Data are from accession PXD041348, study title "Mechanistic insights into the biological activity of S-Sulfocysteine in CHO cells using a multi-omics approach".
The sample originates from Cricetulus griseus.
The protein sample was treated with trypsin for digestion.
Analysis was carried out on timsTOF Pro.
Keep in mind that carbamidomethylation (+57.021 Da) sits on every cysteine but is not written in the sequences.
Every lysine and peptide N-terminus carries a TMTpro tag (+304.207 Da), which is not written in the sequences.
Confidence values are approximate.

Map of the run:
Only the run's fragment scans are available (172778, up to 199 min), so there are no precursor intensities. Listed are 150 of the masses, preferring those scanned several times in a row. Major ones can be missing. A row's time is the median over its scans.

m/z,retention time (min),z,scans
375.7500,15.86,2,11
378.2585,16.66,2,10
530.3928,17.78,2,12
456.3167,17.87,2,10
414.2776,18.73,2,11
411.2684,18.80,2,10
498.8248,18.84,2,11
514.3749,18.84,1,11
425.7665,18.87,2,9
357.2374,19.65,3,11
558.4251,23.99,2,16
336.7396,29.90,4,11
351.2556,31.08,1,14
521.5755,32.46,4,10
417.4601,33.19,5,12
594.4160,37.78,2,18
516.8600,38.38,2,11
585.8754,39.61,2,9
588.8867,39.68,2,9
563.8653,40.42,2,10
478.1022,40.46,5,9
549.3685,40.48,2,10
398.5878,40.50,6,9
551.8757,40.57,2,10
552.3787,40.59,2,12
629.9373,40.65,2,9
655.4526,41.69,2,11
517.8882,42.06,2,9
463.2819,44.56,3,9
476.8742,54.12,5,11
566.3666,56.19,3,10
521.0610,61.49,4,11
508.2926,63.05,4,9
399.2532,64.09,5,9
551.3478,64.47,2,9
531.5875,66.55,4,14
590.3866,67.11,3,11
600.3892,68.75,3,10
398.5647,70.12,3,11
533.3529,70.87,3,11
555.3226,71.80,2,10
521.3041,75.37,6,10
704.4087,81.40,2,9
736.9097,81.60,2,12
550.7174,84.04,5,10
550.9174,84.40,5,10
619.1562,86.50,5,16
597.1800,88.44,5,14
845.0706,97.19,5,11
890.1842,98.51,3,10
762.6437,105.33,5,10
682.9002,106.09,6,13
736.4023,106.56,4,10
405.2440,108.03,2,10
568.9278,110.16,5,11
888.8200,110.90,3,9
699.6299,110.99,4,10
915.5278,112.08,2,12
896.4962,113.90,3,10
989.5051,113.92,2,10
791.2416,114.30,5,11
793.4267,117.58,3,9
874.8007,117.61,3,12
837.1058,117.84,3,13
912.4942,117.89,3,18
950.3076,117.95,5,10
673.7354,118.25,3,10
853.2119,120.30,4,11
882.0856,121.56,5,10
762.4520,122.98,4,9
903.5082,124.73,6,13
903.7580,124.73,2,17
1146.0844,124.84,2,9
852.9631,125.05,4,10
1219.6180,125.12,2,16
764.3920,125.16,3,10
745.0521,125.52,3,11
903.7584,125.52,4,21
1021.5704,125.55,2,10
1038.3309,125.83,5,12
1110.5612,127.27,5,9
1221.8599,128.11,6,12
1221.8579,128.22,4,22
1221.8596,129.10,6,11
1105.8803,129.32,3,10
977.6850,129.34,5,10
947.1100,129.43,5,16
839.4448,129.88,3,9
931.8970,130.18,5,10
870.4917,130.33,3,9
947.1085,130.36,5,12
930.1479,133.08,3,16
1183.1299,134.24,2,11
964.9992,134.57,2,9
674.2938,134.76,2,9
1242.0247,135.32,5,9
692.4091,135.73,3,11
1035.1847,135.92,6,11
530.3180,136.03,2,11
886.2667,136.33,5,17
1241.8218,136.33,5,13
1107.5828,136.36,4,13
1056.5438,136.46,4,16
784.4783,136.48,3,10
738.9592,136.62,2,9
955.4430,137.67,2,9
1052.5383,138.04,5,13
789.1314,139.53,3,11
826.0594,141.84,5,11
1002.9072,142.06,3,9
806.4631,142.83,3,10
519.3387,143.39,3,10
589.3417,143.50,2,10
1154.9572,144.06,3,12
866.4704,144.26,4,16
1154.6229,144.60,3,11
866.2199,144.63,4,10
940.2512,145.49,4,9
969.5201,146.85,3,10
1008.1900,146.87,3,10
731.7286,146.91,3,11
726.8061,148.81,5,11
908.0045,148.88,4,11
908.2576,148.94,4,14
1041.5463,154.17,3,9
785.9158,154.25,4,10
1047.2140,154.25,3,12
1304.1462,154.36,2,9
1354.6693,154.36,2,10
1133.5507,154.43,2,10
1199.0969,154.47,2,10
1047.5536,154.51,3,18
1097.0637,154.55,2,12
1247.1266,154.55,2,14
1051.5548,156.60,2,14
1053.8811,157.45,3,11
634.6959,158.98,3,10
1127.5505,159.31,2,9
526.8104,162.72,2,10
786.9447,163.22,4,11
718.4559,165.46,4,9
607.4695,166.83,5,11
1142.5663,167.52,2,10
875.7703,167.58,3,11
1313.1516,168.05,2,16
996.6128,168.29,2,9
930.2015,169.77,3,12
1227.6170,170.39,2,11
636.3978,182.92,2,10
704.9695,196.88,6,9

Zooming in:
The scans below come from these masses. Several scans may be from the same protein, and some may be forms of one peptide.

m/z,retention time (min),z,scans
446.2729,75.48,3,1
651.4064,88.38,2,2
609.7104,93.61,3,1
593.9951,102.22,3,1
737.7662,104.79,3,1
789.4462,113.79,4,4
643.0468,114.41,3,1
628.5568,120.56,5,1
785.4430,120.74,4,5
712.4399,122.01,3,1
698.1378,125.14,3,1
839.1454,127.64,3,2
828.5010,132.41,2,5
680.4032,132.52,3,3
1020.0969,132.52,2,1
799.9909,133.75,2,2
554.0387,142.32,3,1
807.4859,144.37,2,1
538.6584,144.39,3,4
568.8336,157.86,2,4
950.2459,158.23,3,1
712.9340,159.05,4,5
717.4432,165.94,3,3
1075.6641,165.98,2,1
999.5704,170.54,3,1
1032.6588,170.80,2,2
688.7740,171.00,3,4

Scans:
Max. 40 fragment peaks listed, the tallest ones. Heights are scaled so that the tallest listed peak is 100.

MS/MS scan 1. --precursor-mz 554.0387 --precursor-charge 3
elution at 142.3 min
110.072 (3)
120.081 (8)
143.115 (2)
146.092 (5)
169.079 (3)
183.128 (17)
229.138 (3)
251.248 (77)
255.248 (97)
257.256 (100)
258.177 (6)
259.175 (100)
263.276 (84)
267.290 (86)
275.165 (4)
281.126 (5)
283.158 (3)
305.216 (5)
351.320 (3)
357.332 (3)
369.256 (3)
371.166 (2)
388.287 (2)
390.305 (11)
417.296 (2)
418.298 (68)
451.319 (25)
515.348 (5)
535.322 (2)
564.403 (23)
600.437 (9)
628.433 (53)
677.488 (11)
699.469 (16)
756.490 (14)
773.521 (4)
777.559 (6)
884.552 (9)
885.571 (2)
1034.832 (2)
Labelled peaks: tag ion = 305.216 | a1 = 390.305 | b1 = 418.298 | y1 = 451.319 | b2 = 515.348 | y2 = 564.403 | a3 = 600.437 | b3 = 628.433 | y3 = 677.488 | b4 = 699.469 | b5 = 756.490 | b6 = 884.552
Sequence: LPLAGQVLLK [firm, 99%]
From: Insulin-like growth factor 2 mRNA-binding protein 2 (Igf2bp2, A0A9J7FV91)

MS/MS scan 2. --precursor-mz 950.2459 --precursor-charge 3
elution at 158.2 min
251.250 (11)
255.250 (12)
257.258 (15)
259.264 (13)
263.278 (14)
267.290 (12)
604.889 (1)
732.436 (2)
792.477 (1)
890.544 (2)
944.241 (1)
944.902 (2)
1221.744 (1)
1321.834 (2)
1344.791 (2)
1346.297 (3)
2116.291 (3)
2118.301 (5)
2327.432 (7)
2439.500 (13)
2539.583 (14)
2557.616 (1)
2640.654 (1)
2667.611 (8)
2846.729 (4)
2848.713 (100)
Labelled peaks: b5²⁺ = 604.889 | y6 = 732.436 | b8²⁺ = 792.477 | precursor-H2O³⁺ = 944.241 | b6 = 1321.834 | b12 = 2327.432 | b14 = 2539.583 | b15 = 2667.611 | precursor = 2848.713
Sequence: LNKPFLFDTKPLIVQY [good, 85%]
From: Calnexin (H671_7g18220, A0A061I3K8)

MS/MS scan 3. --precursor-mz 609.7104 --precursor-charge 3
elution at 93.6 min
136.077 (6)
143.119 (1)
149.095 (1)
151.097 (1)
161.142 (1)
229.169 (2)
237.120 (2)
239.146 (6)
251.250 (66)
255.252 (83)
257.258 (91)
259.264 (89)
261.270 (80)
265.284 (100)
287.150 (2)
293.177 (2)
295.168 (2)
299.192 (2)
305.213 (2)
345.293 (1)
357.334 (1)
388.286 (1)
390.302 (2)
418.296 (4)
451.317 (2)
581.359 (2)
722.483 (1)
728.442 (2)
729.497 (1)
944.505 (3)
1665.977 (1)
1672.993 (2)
Labelled peaks: imm(Y) = 136.077 | tag ion = 305.213 | a1 = 390.302 | b1 = 418.296 | y1 = 451.317 | b2 = 581.359 | b5 = 944.505
Sequence: IYFTDKK [good, 90%]
From: Calnexin (H671_7g18220, A0A061I3K8)

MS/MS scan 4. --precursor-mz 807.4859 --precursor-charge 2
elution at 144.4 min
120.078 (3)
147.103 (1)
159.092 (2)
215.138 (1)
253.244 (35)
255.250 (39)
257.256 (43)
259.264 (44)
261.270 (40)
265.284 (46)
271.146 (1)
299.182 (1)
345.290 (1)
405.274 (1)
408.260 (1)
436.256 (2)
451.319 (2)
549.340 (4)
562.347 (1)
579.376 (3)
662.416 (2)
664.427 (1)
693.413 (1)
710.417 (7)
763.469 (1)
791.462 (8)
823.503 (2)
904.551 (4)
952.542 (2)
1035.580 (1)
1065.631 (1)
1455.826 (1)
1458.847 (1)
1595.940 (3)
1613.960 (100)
Labelled peaks: a1 = 408.260 | b1 = 436.256 | y1 = 451.319 | b2 = 549.340 | y2-NH3 = 562.347 | y2 = 579.376 | b3 = 662.416 | y3 = 710.417 | a4 = 763.469 | b4 = 791.462 | y4 = 823.503 | b5 = 904.551 | y5 = 952.542 | b6 = 1035.580 | y6 = 1065.631 | precursor = 1613.960
Sequence: MILEIMQK [good, 90%]
From: Insulin-like growth factor 2 mRNA-binding protein 2 (Igf2bp2, A0A9J7FV91)

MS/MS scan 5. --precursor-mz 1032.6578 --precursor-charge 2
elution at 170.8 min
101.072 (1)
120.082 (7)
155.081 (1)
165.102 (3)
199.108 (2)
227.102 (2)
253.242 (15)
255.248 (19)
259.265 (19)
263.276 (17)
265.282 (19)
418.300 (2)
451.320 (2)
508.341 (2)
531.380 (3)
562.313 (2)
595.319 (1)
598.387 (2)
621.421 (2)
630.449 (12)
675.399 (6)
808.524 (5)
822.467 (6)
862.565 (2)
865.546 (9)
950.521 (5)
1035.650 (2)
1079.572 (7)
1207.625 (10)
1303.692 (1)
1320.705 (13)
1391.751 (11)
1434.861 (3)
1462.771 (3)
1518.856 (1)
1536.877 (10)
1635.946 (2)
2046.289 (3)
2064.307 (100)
Labelled peaks: imm(Q) = 101.072 | imm(F) = 120.082 | b1 = 418.300 | y1 = 451.320 | y2 = 508.341 | b2 = 531.380 | y3 = 621.421 | b3 = 630.449 | y6 = 862.565 | y11 = 1434.861 | precursor = 2064.307
Sequence: ILVPTQFVGAIIGK [tentative, 55%]; alternatively LLVPTQFVGAIIGK [speculative, 30%]
I/L variants: identical fragment masses.
From: Insulin-like growth factor 2 mRNA-binding protein 2 (Igf2bp2, A0A9J7FV91)
Probable co-eluting peptide: QEIFQEQLAAVPEFQGLGPLFK (3+), giving b2 = 562.313 | y2 = 598.387 | b3 = 675.399 | y4 = 808.524 | b4 = 822.467 | y5 = 865.546 | b5 = 950.521 | y7 = 1035.650 | b6 = 1079.572 | b7 = 1207.625 | b8 = 1320.705 | b9 = 1391.751 | y11 = 1536.877 | y12 = 1635.946

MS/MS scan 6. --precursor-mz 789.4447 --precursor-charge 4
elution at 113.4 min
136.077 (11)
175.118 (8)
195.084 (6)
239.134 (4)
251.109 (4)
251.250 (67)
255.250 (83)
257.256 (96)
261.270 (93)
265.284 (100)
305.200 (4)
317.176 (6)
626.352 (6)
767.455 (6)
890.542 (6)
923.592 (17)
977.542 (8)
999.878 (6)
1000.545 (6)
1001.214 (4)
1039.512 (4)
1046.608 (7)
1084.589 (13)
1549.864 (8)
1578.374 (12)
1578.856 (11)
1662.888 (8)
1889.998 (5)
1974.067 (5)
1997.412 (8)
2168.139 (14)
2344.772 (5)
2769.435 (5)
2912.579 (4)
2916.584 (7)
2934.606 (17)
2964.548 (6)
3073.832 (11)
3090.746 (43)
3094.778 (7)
Labelled peaks: imm(Y) = 136.077 | y1 = 175.118 | y4 = 890.542 | b2 = 923.592 | y11 = 1662.888
Sequence: WKPPM[+15.9949]IDNPNYQGVWKPR [tentative, 60%]
From: Calnexin (H671_7g18220, A0A061I3K8), if the peptide is right

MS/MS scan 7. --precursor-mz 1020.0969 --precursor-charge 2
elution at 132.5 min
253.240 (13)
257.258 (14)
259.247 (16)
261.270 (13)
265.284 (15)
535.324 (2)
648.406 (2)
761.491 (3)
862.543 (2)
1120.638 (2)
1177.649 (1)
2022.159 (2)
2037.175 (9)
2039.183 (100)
Labelled peaks: b2 = 535.324 | b3 = 648.406 | b4 = 761.491 | b5 = 862.543 | y7 = 1120.638 | y8 = 1177.649 | precursor = 2039.183
Sequence: MVIITGPPEAQFK [good, 90%]
From: Insulin-like growth factor 2 mRNA-binding protein 2 (Igf2bp2, A0A9J7FV91)

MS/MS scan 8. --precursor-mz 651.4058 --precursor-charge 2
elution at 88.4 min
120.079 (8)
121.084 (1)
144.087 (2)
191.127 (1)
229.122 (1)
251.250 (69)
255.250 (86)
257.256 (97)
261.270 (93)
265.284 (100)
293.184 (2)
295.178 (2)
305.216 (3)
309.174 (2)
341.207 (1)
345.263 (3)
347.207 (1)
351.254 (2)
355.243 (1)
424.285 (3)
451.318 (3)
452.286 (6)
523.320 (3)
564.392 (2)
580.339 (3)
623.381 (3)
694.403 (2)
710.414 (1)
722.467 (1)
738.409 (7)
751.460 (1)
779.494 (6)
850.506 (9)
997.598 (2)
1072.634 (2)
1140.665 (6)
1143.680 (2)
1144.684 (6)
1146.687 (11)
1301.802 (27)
Labelled peaks: imm(F) = 120.079 | imm(F) isotope = 121.084 | tag ion = 305.216 | a1 = 424.285 | y1 = 451.318 | b1 = 452.286 | b2 = 523.320 | b3 = 580.339 | a5 = 710.414 | y4 = 722.467 | b5 = 738.409 | y5 = 779.494 | precursor = 1301.802
Sequence: FAGASIK [good, 90%]
From: Insulin-like growth factor 2 mRNA-binding protein 2 (Igf2bp2, A0A9J7FV91)

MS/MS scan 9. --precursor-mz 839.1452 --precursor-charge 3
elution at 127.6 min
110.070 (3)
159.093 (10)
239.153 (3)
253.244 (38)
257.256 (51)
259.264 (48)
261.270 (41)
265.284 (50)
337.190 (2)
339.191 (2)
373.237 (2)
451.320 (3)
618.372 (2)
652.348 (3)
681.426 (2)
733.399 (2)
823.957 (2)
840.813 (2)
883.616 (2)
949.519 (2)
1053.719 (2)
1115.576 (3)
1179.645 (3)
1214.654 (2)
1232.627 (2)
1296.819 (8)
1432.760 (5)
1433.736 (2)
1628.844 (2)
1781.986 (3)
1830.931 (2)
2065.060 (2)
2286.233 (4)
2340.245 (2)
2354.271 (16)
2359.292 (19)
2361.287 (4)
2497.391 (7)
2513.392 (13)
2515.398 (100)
Labelled peaks: imm(W) = 159.093 | y1 = 451.320 | b3 = 618.372 | b4 = 733.399 | y2 = 883.616 | y11²⁺ = 949.519 | y4 = 1053.719 | y6 = 1296.819 | precursor = 2515.398
Sequence: VVDDWANDGWGLKK [good, 90%]
From: Calnexin (H671_7g18220, A0A061I3K8)

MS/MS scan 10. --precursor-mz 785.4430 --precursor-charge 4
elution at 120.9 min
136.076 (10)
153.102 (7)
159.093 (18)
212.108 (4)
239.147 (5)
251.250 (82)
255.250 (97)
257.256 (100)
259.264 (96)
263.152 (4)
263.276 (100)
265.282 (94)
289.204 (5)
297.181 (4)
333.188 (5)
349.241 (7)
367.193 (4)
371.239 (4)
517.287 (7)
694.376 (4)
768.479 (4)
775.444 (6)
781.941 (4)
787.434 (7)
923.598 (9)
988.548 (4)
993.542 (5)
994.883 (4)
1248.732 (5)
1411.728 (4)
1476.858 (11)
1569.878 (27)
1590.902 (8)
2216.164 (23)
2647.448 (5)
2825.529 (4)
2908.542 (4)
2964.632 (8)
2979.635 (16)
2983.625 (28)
Labelled peaks: imm(Y) = 136.076 | imm(W) = 159.093 | b8-NH3²⁺ = 787.434 | b2 = 923.598 | b5 = 1248.732 | b7 = 1476.858 | precursor²⁺ = 1569.878 | b8 = 1590.902 | y16 = 2216.164 | b17 = 2964.632
Sequence: WKPPMIDNPNYQGVWKPR [good, 90%]
From: Calnexin (H671_7g18220, A0A061I3K8)

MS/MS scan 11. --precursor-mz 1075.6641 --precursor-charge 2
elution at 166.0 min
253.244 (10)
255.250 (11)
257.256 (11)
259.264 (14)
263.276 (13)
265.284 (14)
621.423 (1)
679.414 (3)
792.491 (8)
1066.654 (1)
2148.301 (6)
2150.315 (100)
Labelled peaks: y3 = 621.423 | b3 = 679.414 | b4 = 792.491 | precursor-H2O²⁺ = 1066.654 | precursor = 2150.315
Sequence: NLFIPTQAVGAIIGK [tentative, 60%]
From: Insulin-like growth factor 2 mRNA-binding protein 2 (Igf2bp2, A0A9J7FV91), if the peptide is right

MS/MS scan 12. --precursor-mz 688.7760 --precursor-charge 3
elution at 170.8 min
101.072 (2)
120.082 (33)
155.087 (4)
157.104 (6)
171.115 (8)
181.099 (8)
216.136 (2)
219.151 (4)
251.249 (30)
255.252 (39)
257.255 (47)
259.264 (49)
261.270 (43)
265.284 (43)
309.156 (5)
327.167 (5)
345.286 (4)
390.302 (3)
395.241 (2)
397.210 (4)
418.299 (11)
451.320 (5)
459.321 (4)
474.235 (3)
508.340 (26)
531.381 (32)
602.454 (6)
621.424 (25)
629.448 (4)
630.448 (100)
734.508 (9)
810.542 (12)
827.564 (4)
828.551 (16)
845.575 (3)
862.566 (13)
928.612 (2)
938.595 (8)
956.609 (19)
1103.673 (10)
Labelled peaks: imm(Q) = 101.072 | imm(F) = 120.082 | internal PTQ-H2O = 309.156 | internal PTQ = 327.167 | a1 = 390.302 | b1 = 418.299 | y1 = 451.320 | internal PTQF = 474.235 | y2 = 508.340 | b2 = 531.381 | a3 = 602.454 | y3 = 621.424 | b3 = 630.448 | y4 = 734.508 | b5-H2O = 810.542 | b5 = 828.551 | y6 = 862.566 | a6 = 928.612 | b6-H2O = 938.595 | b6 = 956.609 | b7 = 1103.673
Sequence: ILVPTQFVGAIIGK [tentative, 60%]; alternatively LLVPTQFVGAIIGK [speculative, 35%]
I/L variants: identical fragment masses.
From: Insulin-like growth factor 2 mRNA-binding protein 2 (Igf2bp2, A0A9J7FV91)

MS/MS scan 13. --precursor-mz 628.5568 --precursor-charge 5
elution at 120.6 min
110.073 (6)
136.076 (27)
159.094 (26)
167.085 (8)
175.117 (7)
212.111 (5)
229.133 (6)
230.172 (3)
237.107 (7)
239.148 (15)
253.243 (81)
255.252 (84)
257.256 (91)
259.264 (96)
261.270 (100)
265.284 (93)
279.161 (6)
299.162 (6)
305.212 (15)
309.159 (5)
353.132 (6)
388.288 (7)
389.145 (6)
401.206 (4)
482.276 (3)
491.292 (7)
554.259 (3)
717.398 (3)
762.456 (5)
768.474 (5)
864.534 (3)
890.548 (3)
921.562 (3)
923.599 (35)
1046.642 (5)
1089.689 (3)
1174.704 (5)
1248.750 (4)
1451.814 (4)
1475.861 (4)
Labelled peaks: imm(Y) = 136.076 | imm(W) = 159.094 | y1 = 175.117 | tag ion = 305.212 | b1 = 491.292 | y4 = 890.548 | b2 = 923.599 | y6 = 1046.642 | y7 = 1174.704 | b5 = 1248.750 | y9 = 1451.814
Sequence: WKPPMIDNPNYQGVWKPR [good, 90%]
From: Calnexin (H671_7g18220, A0A061I3K8)

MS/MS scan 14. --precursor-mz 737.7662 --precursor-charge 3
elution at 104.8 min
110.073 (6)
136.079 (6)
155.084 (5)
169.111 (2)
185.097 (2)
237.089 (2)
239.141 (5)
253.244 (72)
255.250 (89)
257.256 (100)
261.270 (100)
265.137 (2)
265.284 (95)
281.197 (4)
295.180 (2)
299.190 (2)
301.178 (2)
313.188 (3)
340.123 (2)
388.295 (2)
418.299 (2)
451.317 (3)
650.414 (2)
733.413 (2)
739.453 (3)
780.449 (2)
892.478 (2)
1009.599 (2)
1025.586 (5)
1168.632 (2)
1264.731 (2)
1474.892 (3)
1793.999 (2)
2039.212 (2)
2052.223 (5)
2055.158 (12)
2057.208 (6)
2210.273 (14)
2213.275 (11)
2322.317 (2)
Labelled peaks: b1 = 418.299 | y1 = 451.317 | b5 = 892.478 | y10 = 1793.999
Sequence: IMEVDYSVSKK [good, 90%]
From: Insulin-like growth factor 2 mRNA-binding protein 2 (Igf2bp2, A0A9J7FV91)

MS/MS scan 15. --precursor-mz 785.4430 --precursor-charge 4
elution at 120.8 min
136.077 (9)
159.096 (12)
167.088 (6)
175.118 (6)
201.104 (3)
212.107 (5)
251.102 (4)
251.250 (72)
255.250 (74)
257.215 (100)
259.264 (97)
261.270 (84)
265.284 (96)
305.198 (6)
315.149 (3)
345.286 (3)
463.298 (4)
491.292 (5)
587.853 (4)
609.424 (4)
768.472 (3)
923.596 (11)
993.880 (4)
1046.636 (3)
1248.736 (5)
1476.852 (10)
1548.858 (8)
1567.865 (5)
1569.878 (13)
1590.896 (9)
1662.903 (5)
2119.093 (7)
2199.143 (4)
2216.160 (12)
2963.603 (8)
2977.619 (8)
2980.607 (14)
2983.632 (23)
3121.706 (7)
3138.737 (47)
Same precursor as scan 10 and at about the same time. Recurring here: that scan's b2, b5, b7, b8 and y16.
Labelled peaks: imm(Y) = 136.077 | y1 = 175.118 | a1 = 463.298 | b1 = 491.292 | y7²⁺ = 587.853 | b2 = 923.596 | y6 = 1046.636 | b5 = 1248.736 | b7 = 1476.852 | y10 = 1548.858 | precursor²⁺ = 1569.878 | b8 = 1590.896 | y11 = 1662.903 | y15 = 2119.093 | y16-NH3 = 2199.143 | y16 = 2216.160 | precursor = 3138.737
Sequence: WKPPMIDNPNYQGVWKPR [good, 90%]
From: Calnexin (H671_7g18220, A0A061I3K8)

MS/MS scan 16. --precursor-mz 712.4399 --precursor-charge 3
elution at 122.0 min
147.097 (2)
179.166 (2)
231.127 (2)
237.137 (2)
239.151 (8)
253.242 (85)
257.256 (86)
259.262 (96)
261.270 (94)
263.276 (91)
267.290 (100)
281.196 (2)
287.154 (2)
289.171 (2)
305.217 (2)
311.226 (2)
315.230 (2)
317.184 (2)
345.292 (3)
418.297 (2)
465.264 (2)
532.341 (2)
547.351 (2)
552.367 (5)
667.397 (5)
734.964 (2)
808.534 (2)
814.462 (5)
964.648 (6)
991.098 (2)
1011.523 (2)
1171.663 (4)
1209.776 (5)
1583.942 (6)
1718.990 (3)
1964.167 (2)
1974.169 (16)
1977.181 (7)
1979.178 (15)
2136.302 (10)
Labelled peaks: b1 = 418.297 | b2 = 532.341 | y2 = 552.367 | y3 = 667.397 | b7²⁺ = 734.964 | y4 = 814.462 | b3 = 964.648 | y7 = 1171.663 | b8 = 1583.942
Sequence: LNKPFLFDTK [good, 90%]
From: Calnexin (H671_7g18220, A0A061I3K8)

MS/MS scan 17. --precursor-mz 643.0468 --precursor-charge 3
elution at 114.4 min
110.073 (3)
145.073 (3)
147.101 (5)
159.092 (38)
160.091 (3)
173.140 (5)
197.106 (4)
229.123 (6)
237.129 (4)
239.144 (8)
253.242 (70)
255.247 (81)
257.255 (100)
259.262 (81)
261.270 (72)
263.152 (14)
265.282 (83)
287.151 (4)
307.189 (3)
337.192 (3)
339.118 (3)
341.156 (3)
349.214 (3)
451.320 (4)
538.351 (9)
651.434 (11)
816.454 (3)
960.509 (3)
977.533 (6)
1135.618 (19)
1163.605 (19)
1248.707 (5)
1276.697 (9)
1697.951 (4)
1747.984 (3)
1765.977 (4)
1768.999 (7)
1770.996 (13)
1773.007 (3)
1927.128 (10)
Labelled peaks: imm(W) = 159.092 | y1 = 451.320 | y2 = 538.351 | y3 = 651.434 | b5-NH3 = 816.454 | b7-NH3 = 960.509 | b7 = 977.533 | a8 = 1135.618 | b8 = 1163.605 | a9 = 1248.707 | b9 = 1276.697 | precursor = 1927.128
Sequence: DRGSLSGWILSK [good, 85%]
From: Calnexin (H671_7g18220, A0A061I3K8)

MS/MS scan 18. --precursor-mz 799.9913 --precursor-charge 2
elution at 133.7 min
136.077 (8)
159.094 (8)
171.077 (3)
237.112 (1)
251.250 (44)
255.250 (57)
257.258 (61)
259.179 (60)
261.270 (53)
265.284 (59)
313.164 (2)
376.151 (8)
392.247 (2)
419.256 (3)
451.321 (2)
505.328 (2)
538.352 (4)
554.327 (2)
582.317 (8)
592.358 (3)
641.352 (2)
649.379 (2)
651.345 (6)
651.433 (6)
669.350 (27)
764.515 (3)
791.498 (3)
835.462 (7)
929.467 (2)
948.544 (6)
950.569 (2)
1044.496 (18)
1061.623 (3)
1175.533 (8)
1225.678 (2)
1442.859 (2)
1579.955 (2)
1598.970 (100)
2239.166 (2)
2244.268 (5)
Against scan 17, this peptide measures about 328.15 Da lighter. The peaks in common include that scan's y1, y2 and y3. Shifted by that mass: scan 17's b7 to 649.379 (b4 here), b8 to 835.462 (b5 here), b9 to 948.544 (b6 here).
Labelled peaks: imm(W) = 159.094 | b1 = 392.247 | y1 = 451.321 | b2 = 505.328 | y2 = 538.352 | b3 = 592.358 | b4 = 649.379 | y3 = 651.433 | y4 = 764.515 | b5 = 835.462 | b6 = 948.544 | b7 = 1061.623 | precursor = 1598.970
Sequence: SLSGWILSK [good, 90%]
From: Calnexin (H671_7g18220, A0A061I3K8)

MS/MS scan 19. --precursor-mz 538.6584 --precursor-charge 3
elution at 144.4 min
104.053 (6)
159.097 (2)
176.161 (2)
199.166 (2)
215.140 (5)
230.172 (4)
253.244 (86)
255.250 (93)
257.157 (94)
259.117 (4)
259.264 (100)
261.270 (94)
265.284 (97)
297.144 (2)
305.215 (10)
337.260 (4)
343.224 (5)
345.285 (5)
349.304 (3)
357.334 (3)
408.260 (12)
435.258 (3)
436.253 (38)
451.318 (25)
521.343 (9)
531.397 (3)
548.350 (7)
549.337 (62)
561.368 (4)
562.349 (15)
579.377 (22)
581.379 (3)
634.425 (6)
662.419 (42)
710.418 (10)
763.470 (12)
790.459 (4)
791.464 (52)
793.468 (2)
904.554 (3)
The same neutral mass as scan 4, at another charge and at about the same time. Shared peaks include that scan's b1, b2, b3, b4, b5, y1, y2 and y3.
Labelled peaks: imm(M) = 104.053 | tag ion = 305.215 | a1 = 408.260 | b1 = 436.253 | y1 = 451.318 | a2 = 521.343 | b2 = 549.337 | y2-H2O = 561.368 | y2-NH3 = 562.349 | y2 = 579.377 | a3 = 634.425 | b3 = 662.419 | y3 = 710.418 | a4 = 763.470 | b4 = 791.464 | b5 = 904.554
Sequence: MILEIMQK [firm, 99%]
From: Insulin-like growth factor 2 mRNA-binding protein 2 (Igf2bp2, A0A9J7FV91)

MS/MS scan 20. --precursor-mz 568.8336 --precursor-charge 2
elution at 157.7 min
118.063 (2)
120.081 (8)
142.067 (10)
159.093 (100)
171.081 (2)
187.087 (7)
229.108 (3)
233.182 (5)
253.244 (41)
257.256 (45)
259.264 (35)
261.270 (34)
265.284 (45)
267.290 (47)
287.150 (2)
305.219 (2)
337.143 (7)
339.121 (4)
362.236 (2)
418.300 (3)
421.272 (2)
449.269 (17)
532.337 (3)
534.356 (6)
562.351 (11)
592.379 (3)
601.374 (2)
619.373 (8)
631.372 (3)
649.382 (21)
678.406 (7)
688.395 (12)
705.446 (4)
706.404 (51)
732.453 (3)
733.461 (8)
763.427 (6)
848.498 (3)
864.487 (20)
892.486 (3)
Labelled peaks: imm(W) = 159.093 | b1 = 362.236 | a2 = 421.272 | b2 = 449.269 | a3 = 534.356 | b3 = 562.351 | b4-H2O = 631.372 | b4 = 649.382 | a5 = 678.406 | y6 = 688.395 | b5 = 706.404 | a6 = 864.487 | b6 = 892.486
Sequence: GSLSGWIL [firm, 98%]
From: Calnexin (H671_7g18220, A0A061I3K8)

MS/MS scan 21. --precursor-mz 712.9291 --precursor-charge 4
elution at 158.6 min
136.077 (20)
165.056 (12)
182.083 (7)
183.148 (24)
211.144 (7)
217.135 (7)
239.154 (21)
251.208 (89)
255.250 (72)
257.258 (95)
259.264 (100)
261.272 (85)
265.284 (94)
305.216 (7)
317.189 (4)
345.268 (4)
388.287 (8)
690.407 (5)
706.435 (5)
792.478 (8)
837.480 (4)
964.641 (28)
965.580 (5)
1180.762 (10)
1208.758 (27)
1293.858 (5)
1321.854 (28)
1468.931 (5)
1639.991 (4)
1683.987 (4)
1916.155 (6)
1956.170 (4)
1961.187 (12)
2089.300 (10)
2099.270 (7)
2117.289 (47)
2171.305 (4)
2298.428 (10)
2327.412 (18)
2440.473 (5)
Same neutral mass as scan 2, at another charge and at about the same time. Recurring here: that scan's b6, b8²⁺ and b12.
Labelled peaks: imm(Y) = 136.077 | y1 = 182.083 | tag ion = 305.216 | b10³⁺ = 706.435 | b8²⁺ = 792.478 | b3 = 964.641 | a5 = 1180.762 | b5 = 1208.758 | a6 = 1293.858 | b6 = 1321.854 | b7 = 1468.931 | a10 = 2089.300 | b10-H2O = 2099.270 | b10 = 2117.289 | b12 = 2327.412 | b13 = 2440.473
Sequence: LNKPFLFDTKPLIVQY [firm, 99%]
From: Calnexin (H671_7g18220, A0A061I3K8)

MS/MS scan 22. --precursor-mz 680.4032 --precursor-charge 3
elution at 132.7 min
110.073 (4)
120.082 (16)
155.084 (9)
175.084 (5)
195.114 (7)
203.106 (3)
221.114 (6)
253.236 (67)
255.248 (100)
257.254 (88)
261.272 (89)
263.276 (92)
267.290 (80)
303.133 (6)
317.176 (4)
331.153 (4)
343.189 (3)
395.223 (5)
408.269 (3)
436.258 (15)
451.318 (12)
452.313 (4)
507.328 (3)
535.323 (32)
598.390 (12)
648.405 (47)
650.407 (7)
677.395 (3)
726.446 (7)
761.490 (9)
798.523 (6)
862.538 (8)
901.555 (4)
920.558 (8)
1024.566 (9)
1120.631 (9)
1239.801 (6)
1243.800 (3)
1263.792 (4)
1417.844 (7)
Same neutral mass as scan 7, at another charge and at about the same time. The peaks in common include scan 7's b2, b3, b4, b5 and y7.
Labelled peaks: imm(F) = 120.082 | b1 = 436.258 | y1 = 451.318 | a2 = 507.328 | b2 = 535.323 | y2 = 598.390 | b3 = 648.405 | y3 = 726.446 | b4 = 761.490 | b5 = 862.538 | b6-H2O = 901.555 | y7 = 1120.631
Sequence: MVIITGPPEAQFK [firm, 99%]
From: Insulin-like growth factor 2 mRNA-binding protein 2 (Igf2bp2, A0A9J7FV91)

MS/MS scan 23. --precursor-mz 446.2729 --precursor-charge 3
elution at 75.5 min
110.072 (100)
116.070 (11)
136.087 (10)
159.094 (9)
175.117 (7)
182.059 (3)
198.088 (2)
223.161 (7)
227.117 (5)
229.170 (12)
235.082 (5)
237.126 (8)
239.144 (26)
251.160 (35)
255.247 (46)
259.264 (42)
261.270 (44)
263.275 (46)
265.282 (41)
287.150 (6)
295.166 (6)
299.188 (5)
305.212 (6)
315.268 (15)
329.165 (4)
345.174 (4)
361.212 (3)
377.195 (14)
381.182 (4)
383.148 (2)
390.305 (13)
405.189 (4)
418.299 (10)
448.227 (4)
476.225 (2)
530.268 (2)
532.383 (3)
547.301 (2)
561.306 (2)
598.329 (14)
Labelled peaks: none
Sequence: unknown

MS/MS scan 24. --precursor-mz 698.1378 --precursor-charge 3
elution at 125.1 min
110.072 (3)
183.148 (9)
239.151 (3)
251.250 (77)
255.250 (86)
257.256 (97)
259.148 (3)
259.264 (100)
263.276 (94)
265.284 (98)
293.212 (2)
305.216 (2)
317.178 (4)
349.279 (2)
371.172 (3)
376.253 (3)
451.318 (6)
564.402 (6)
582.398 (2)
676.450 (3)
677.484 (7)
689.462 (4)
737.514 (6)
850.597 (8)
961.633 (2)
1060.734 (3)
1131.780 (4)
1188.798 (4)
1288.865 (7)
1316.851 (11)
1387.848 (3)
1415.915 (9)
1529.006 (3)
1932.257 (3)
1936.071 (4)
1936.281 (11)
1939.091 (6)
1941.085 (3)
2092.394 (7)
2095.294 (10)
Compared with scan 1, the neutral mass is about 432.30 Da heavier. Recurring here: that scan's y1, y2 and y3. Moved by the same mass: that scan's b1 to 850.597 (b2 here), b3 to 1060.734 (b4 here), b4 to 1131.780 (b5 here), b5 to 1188.798 (b6 here), b6 to 1316.851 (b7 here).
Labelled peaks: tag ion = 305.216 | y1 = 451.318 | y2 = 564.402 | y3 = 677.484 | b1 = 737.514 | b2 = 850.597 | y6 = 961.633 | b4 = 1060.734 | b5 = 1131.780 | b6 = 1188.798 | b7 = 1316.851 | b8 = 1415.915 | b9 = 1529.006 | precursor = 2092.394
Sequence: KLPLAGQVLLK [good, 90%]
From: Insulin-like growth factor 2 mRNA-binding protein 2 (Igf2bp2, A0A9J7FV91)

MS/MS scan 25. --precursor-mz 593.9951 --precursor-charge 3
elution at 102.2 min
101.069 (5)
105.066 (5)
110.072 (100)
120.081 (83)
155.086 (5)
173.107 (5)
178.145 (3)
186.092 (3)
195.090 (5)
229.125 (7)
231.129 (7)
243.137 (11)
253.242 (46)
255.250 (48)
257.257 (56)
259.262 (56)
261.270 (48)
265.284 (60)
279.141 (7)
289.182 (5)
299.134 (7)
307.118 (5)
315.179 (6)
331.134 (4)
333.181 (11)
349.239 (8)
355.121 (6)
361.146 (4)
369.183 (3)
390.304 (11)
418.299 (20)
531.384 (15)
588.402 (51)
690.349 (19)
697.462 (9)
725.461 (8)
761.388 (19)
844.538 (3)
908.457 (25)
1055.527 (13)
Labelled peaks: imm(H) = 110.072 | imm(F) = 120.081 | a1 = 390.304 | b1 = 418.299 | b2 = 531.384 | b3 = 588.402 | y6 = 690.349 | a4 = 697.462 | b4 = 725.461 | y7 = 761.388 | y8 = 908.457 | y9 = 1055.527
Sequence: IIGHFFASQTAQR [firm, 99%]
From: Insulin-like growth factor 2 mRNA-binding protein 2 (Igf2bp2, A0A9J7FV91)

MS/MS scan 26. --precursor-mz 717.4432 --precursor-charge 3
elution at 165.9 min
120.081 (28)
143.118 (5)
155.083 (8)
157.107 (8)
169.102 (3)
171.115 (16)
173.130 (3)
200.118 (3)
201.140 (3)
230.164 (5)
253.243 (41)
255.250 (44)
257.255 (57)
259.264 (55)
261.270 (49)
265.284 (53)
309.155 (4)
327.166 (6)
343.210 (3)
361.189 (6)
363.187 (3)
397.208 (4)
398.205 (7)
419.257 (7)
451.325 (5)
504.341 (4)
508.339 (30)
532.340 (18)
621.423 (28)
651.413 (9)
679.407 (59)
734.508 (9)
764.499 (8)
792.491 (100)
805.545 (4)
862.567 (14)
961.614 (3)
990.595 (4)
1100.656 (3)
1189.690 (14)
Labelled peaks: imm(F) = 120.081 | internal PTQ-H2O = 309.155 | internal PTQ = 327.166 | internal PTQA = 398.205 | b1 = 419.257 | y1 = 451.325 | a2 = 504.341 | y2 = 508.339 | b2 = 532.340 | y3 = 621.423 | a3 = 651.413 | b3 = 679.407 | y4 = 734.508 | a4 = 764.499 | b4 = 792.491 | y5 = 805.545 | y6 = 862.567 | b6 = 990.595 | b8 = 1189.690
Sequence: NLFIPTQAVGAIIGK [firm, 99%]
From: Insulin-like growth factor 2 mRNA-binding protein 2 (Igf2bp2, A0A9J7FV91)

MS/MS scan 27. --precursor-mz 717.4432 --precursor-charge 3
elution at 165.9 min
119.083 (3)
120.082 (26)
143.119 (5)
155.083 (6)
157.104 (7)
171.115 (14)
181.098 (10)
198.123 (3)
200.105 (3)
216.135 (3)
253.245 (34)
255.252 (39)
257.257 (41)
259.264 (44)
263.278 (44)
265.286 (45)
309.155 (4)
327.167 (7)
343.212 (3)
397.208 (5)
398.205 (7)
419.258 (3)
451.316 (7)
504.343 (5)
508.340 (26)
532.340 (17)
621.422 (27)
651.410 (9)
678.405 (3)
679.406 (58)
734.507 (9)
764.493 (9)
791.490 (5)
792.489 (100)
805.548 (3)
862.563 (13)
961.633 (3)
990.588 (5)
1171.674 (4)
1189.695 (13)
Same precursor as scan 26 and at about the same time. The peaks in common include scan 26's b6, b8, y1, y2, y3, y4, y5 and y6.
Labelled peaks: imm(F) = 120.082 | internal PTQ-H2O = 309.155 | internal PTQ = 327.167 | internal PTQA = 398.205 | b1 = 419.258 | y1 = 451.316 | a2 = 504.343 | y2 = 508.340 | b2 = 532.340 | y3 = 621.422 | a3 = 651.410 | b3 = 679.406 | y4 = 734.507 | a4 = 764.493 | b4 = 792.489 | y5 = 805.548 | y6 = 862.563 | y7 = 961.633 | b6 = 990.588 | b8-H2O = 1171.674 | b8 = 1189.695
Sequence: NLFIPTQAVGAIIGK [firm, 99%]
From: Insulin-like growth factor 2 mRNA-binding protein 2 (Igf2bp2, A0A9J7FV91)

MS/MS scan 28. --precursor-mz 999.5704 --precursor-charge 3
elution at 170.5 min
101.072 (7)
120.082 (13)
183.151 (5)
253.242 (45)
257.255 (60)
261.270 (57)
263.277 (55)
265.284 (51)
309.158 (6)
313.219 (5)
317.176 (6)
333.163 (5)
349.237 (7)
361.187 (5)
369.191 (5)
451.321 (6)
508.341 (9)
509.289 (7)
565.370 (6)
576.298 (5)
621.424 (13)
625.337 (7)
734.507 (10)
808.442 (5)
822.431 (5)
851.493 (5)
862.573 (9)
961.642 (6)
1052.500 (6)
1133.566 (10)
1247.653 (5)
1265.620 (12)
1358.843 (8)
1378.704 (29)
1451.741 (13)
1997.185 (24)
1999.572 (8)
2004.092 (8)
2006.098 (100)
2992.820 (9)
Compared with scan 26, the neutral mass is about 846.38 Da heavier. Recurring here: that scan's y1, y2, y3, y4 and y6. Shifted by that mass: that scan's b1 to 1265.620 (b8 here), b2 to 1378.704 (b9 here).
Labelled peaks: imm(Q) = 101.072 | imm(F) = 120.082 | y1 = 451.321 | y2 = 508.341 | y3 = 621.424 | y4 = 734.507 | b4 = 822.431 | y6 = 862.573 | y7 = 961.642 | b7-H2O = 1133.566 | b8 = 1265.620 | y11 = 1358.843 | b9 = 1378.704
Sequence: YPEQETVNLFIPTQAVGAIIGK [good, 90%]
From: Insulin-like growth factor 2 mRNA-binding protein 2 (Igf2bp2, A0A9J7FV91)

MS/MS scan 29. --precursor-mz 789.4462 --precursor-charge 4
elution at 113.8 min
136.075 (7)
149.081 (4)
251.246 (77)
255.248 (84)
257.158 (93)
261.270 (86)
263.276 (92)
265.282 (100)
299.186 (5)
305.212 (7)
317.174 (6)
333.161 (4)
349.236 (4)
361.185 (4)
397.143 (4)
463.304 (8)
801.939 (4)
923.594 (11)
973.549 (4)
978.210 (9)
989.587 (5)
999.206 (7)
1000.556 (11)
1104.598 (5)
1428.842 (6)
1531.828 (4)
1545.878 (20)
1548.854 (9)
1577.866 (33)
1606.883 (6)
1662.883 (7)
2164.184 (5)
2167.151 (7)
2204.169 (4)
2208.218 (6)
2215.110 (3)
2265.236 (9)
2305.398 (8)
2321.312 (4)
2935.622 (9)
Relative to scan 15, this peptide measures about 16.01 Da heavier. Recurring here: scan 15's b2, y10 and y11. Moved by the same mass: that scan's b8 to 1606.883.
Labelled peaks: imm(Y) = 136.075 | tag ion = 305.212 | a1 = 463.304 | b2 = 923.594 | b7-CH4SO = 1428.842 | y10-NH3 = 1531.828 | y10 = 1548.854 | precursor²⁺ = 1577.866 | b8 = 1606.883 | y11 = 1662.883 | y16-NH3 = 2215.110
Sequence: WKPPM[+15.9949]IDNPNYQGVWKPR [tentative, 60%]
From: Calnexin (H671_7g18220, A0A061I3K8), if the peptide is right

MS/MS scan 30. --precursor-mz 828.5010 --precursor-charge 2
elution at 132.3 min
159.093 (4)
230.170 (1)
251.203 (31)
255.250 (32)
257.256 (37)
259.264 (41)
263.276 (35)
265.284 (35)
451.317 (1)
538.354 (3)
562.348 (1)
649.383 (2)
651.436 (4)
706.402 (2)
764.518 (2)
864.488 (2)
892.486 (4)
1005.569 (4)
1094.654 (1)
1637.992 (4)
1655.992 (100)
Relative to scan 18, this peptide measures about 57.02 Da heavier. The peaks in common include scan 18's y1, y2, y3 and y4. Shifted by that mass: that scan's b2 to 562.348 (b3 here), b3 to 649.383 (b4 here), b4 to 706.402 (b5 here), b5 to 892.486 (b6 here), b6 to 1005.569 (b7 here).
Labelled peaks: imm(W) = 159.093 | y1 = 451.317 | y2 = 538.354 | b3 = 562.348 | b4 = 649.383 | y3 = 651.436 | b5 = 706.402 | y4 = 764.518 | a6 = 864.488 | b6 = 892.486 | b7 = 1005.569 | y7 = 1094.654 | precursor = 1655.992
Sequence: GSLSGWILSK [good, 90%]
From: Calnexin (H671_7g18220, A0A061I3K8)

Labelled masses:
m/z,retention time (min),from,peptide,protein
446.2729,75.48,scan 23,unknown,-
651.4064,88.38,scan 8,FAGASIK,Igf2bp2
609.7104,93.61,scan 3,IYFTDKK,Calnexin (A0A061I3K8)
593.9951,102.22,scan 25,IIGHFFASQTAQR,Igf2bp2
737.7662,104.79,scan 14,IMEVDYSVSKK,Igf2bp2
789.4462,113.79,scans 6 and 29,WKPPM[+15.9949]IDNPNYQGVWKPR (uncertain),"Calnexin (A0A061I3K8), if the peptide is right"
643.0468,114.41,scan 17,DRGSLSGWILSK,Calnexin (A0A061I3K8)
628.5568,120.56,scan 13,WKPPMIDNPNYQGVWKPR,Calnexin (A0A061I3K8)
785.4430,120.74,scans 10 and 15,WKPPMIDNPNYQGVWKPR,Calnexin (A0A061I3K8)
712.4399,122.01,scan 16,LNKPFLFDTK,Calnexin (A0A061I3K8)
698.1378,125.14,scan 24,KLPLAGQVLLK,Igf2bp2
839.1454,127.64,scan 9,VVDDWANDGWGLKK,Calnexin (A0A061I3K8)
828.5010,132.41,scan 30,GSLSGWILSK,Calnexin (A0A061I3K8)
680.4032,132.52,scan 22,MVIITGPPEAQFK,Igf2bp2
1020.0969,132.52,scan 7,MVIITGPPEAQFK,Igf2bp2
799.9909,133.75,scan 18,SLSGWILSK,Calnexin (A0A061I3K8)
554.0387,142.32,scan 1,LPLAGQVLLK,Igf2bp2
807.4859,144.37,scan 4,MILEIMQK,Igf2bp2
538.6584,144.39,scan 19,MILEIMQK,Igf2bp2
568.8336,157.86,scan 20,GSLSGWIL,Calnexin (A0A061I3K8)
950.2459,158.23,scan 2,LNKPFLFDTKPLIVQY,Calnexin (A0A061I3K8)
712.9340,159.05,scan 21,LNKPFLFDTKPLIVQY,Calnexin (A0A061I3K8)
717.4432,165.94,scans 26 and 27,NLFIPTQAVGAIIGK,Igf2bp2
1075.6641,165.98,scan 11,NLFIPTQAVGAIIGK (uncertain),"Igf2bp2, if the peptide is right"
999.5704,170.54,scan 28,YPEQETVNLFIPTQAVGAIIGK,Igf2bp2
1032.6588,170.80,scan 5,ILVPTQFVGAIIGK (I or L uncertain),Igf2bp2
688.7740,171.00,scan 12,ILVPTQFVGAIIGK (I or L uncertain),Igf2bp2

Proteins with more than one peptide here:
- Scans 1, 4, 5, 7, 8, 12, 14, 19, 22, 24, 25, 26, 27 and 28: 10 peptides of Insulin-like growth factor 2 mRNA-binding protein 2 (Igf2bp2, A0A9J7FV91). These scans cover residues 27-37, 68-78, 197-210, 256-263, 445-466, 477-483, 496-508 and 582-594 of its 620 residues. Scan 11 may belong here too.
- Scans 2, 3, 9, 10, 13, 15, 16, 17, 18, 20, 21 and 30: 9 peptides of Calnexin (H671_7g18220, A0A061I3K8). These scans cover residues 77-88, 136-151, 229-235, 384-401 and 447-460 of its 1479 residues. Scans 6 and 29 may belong here too.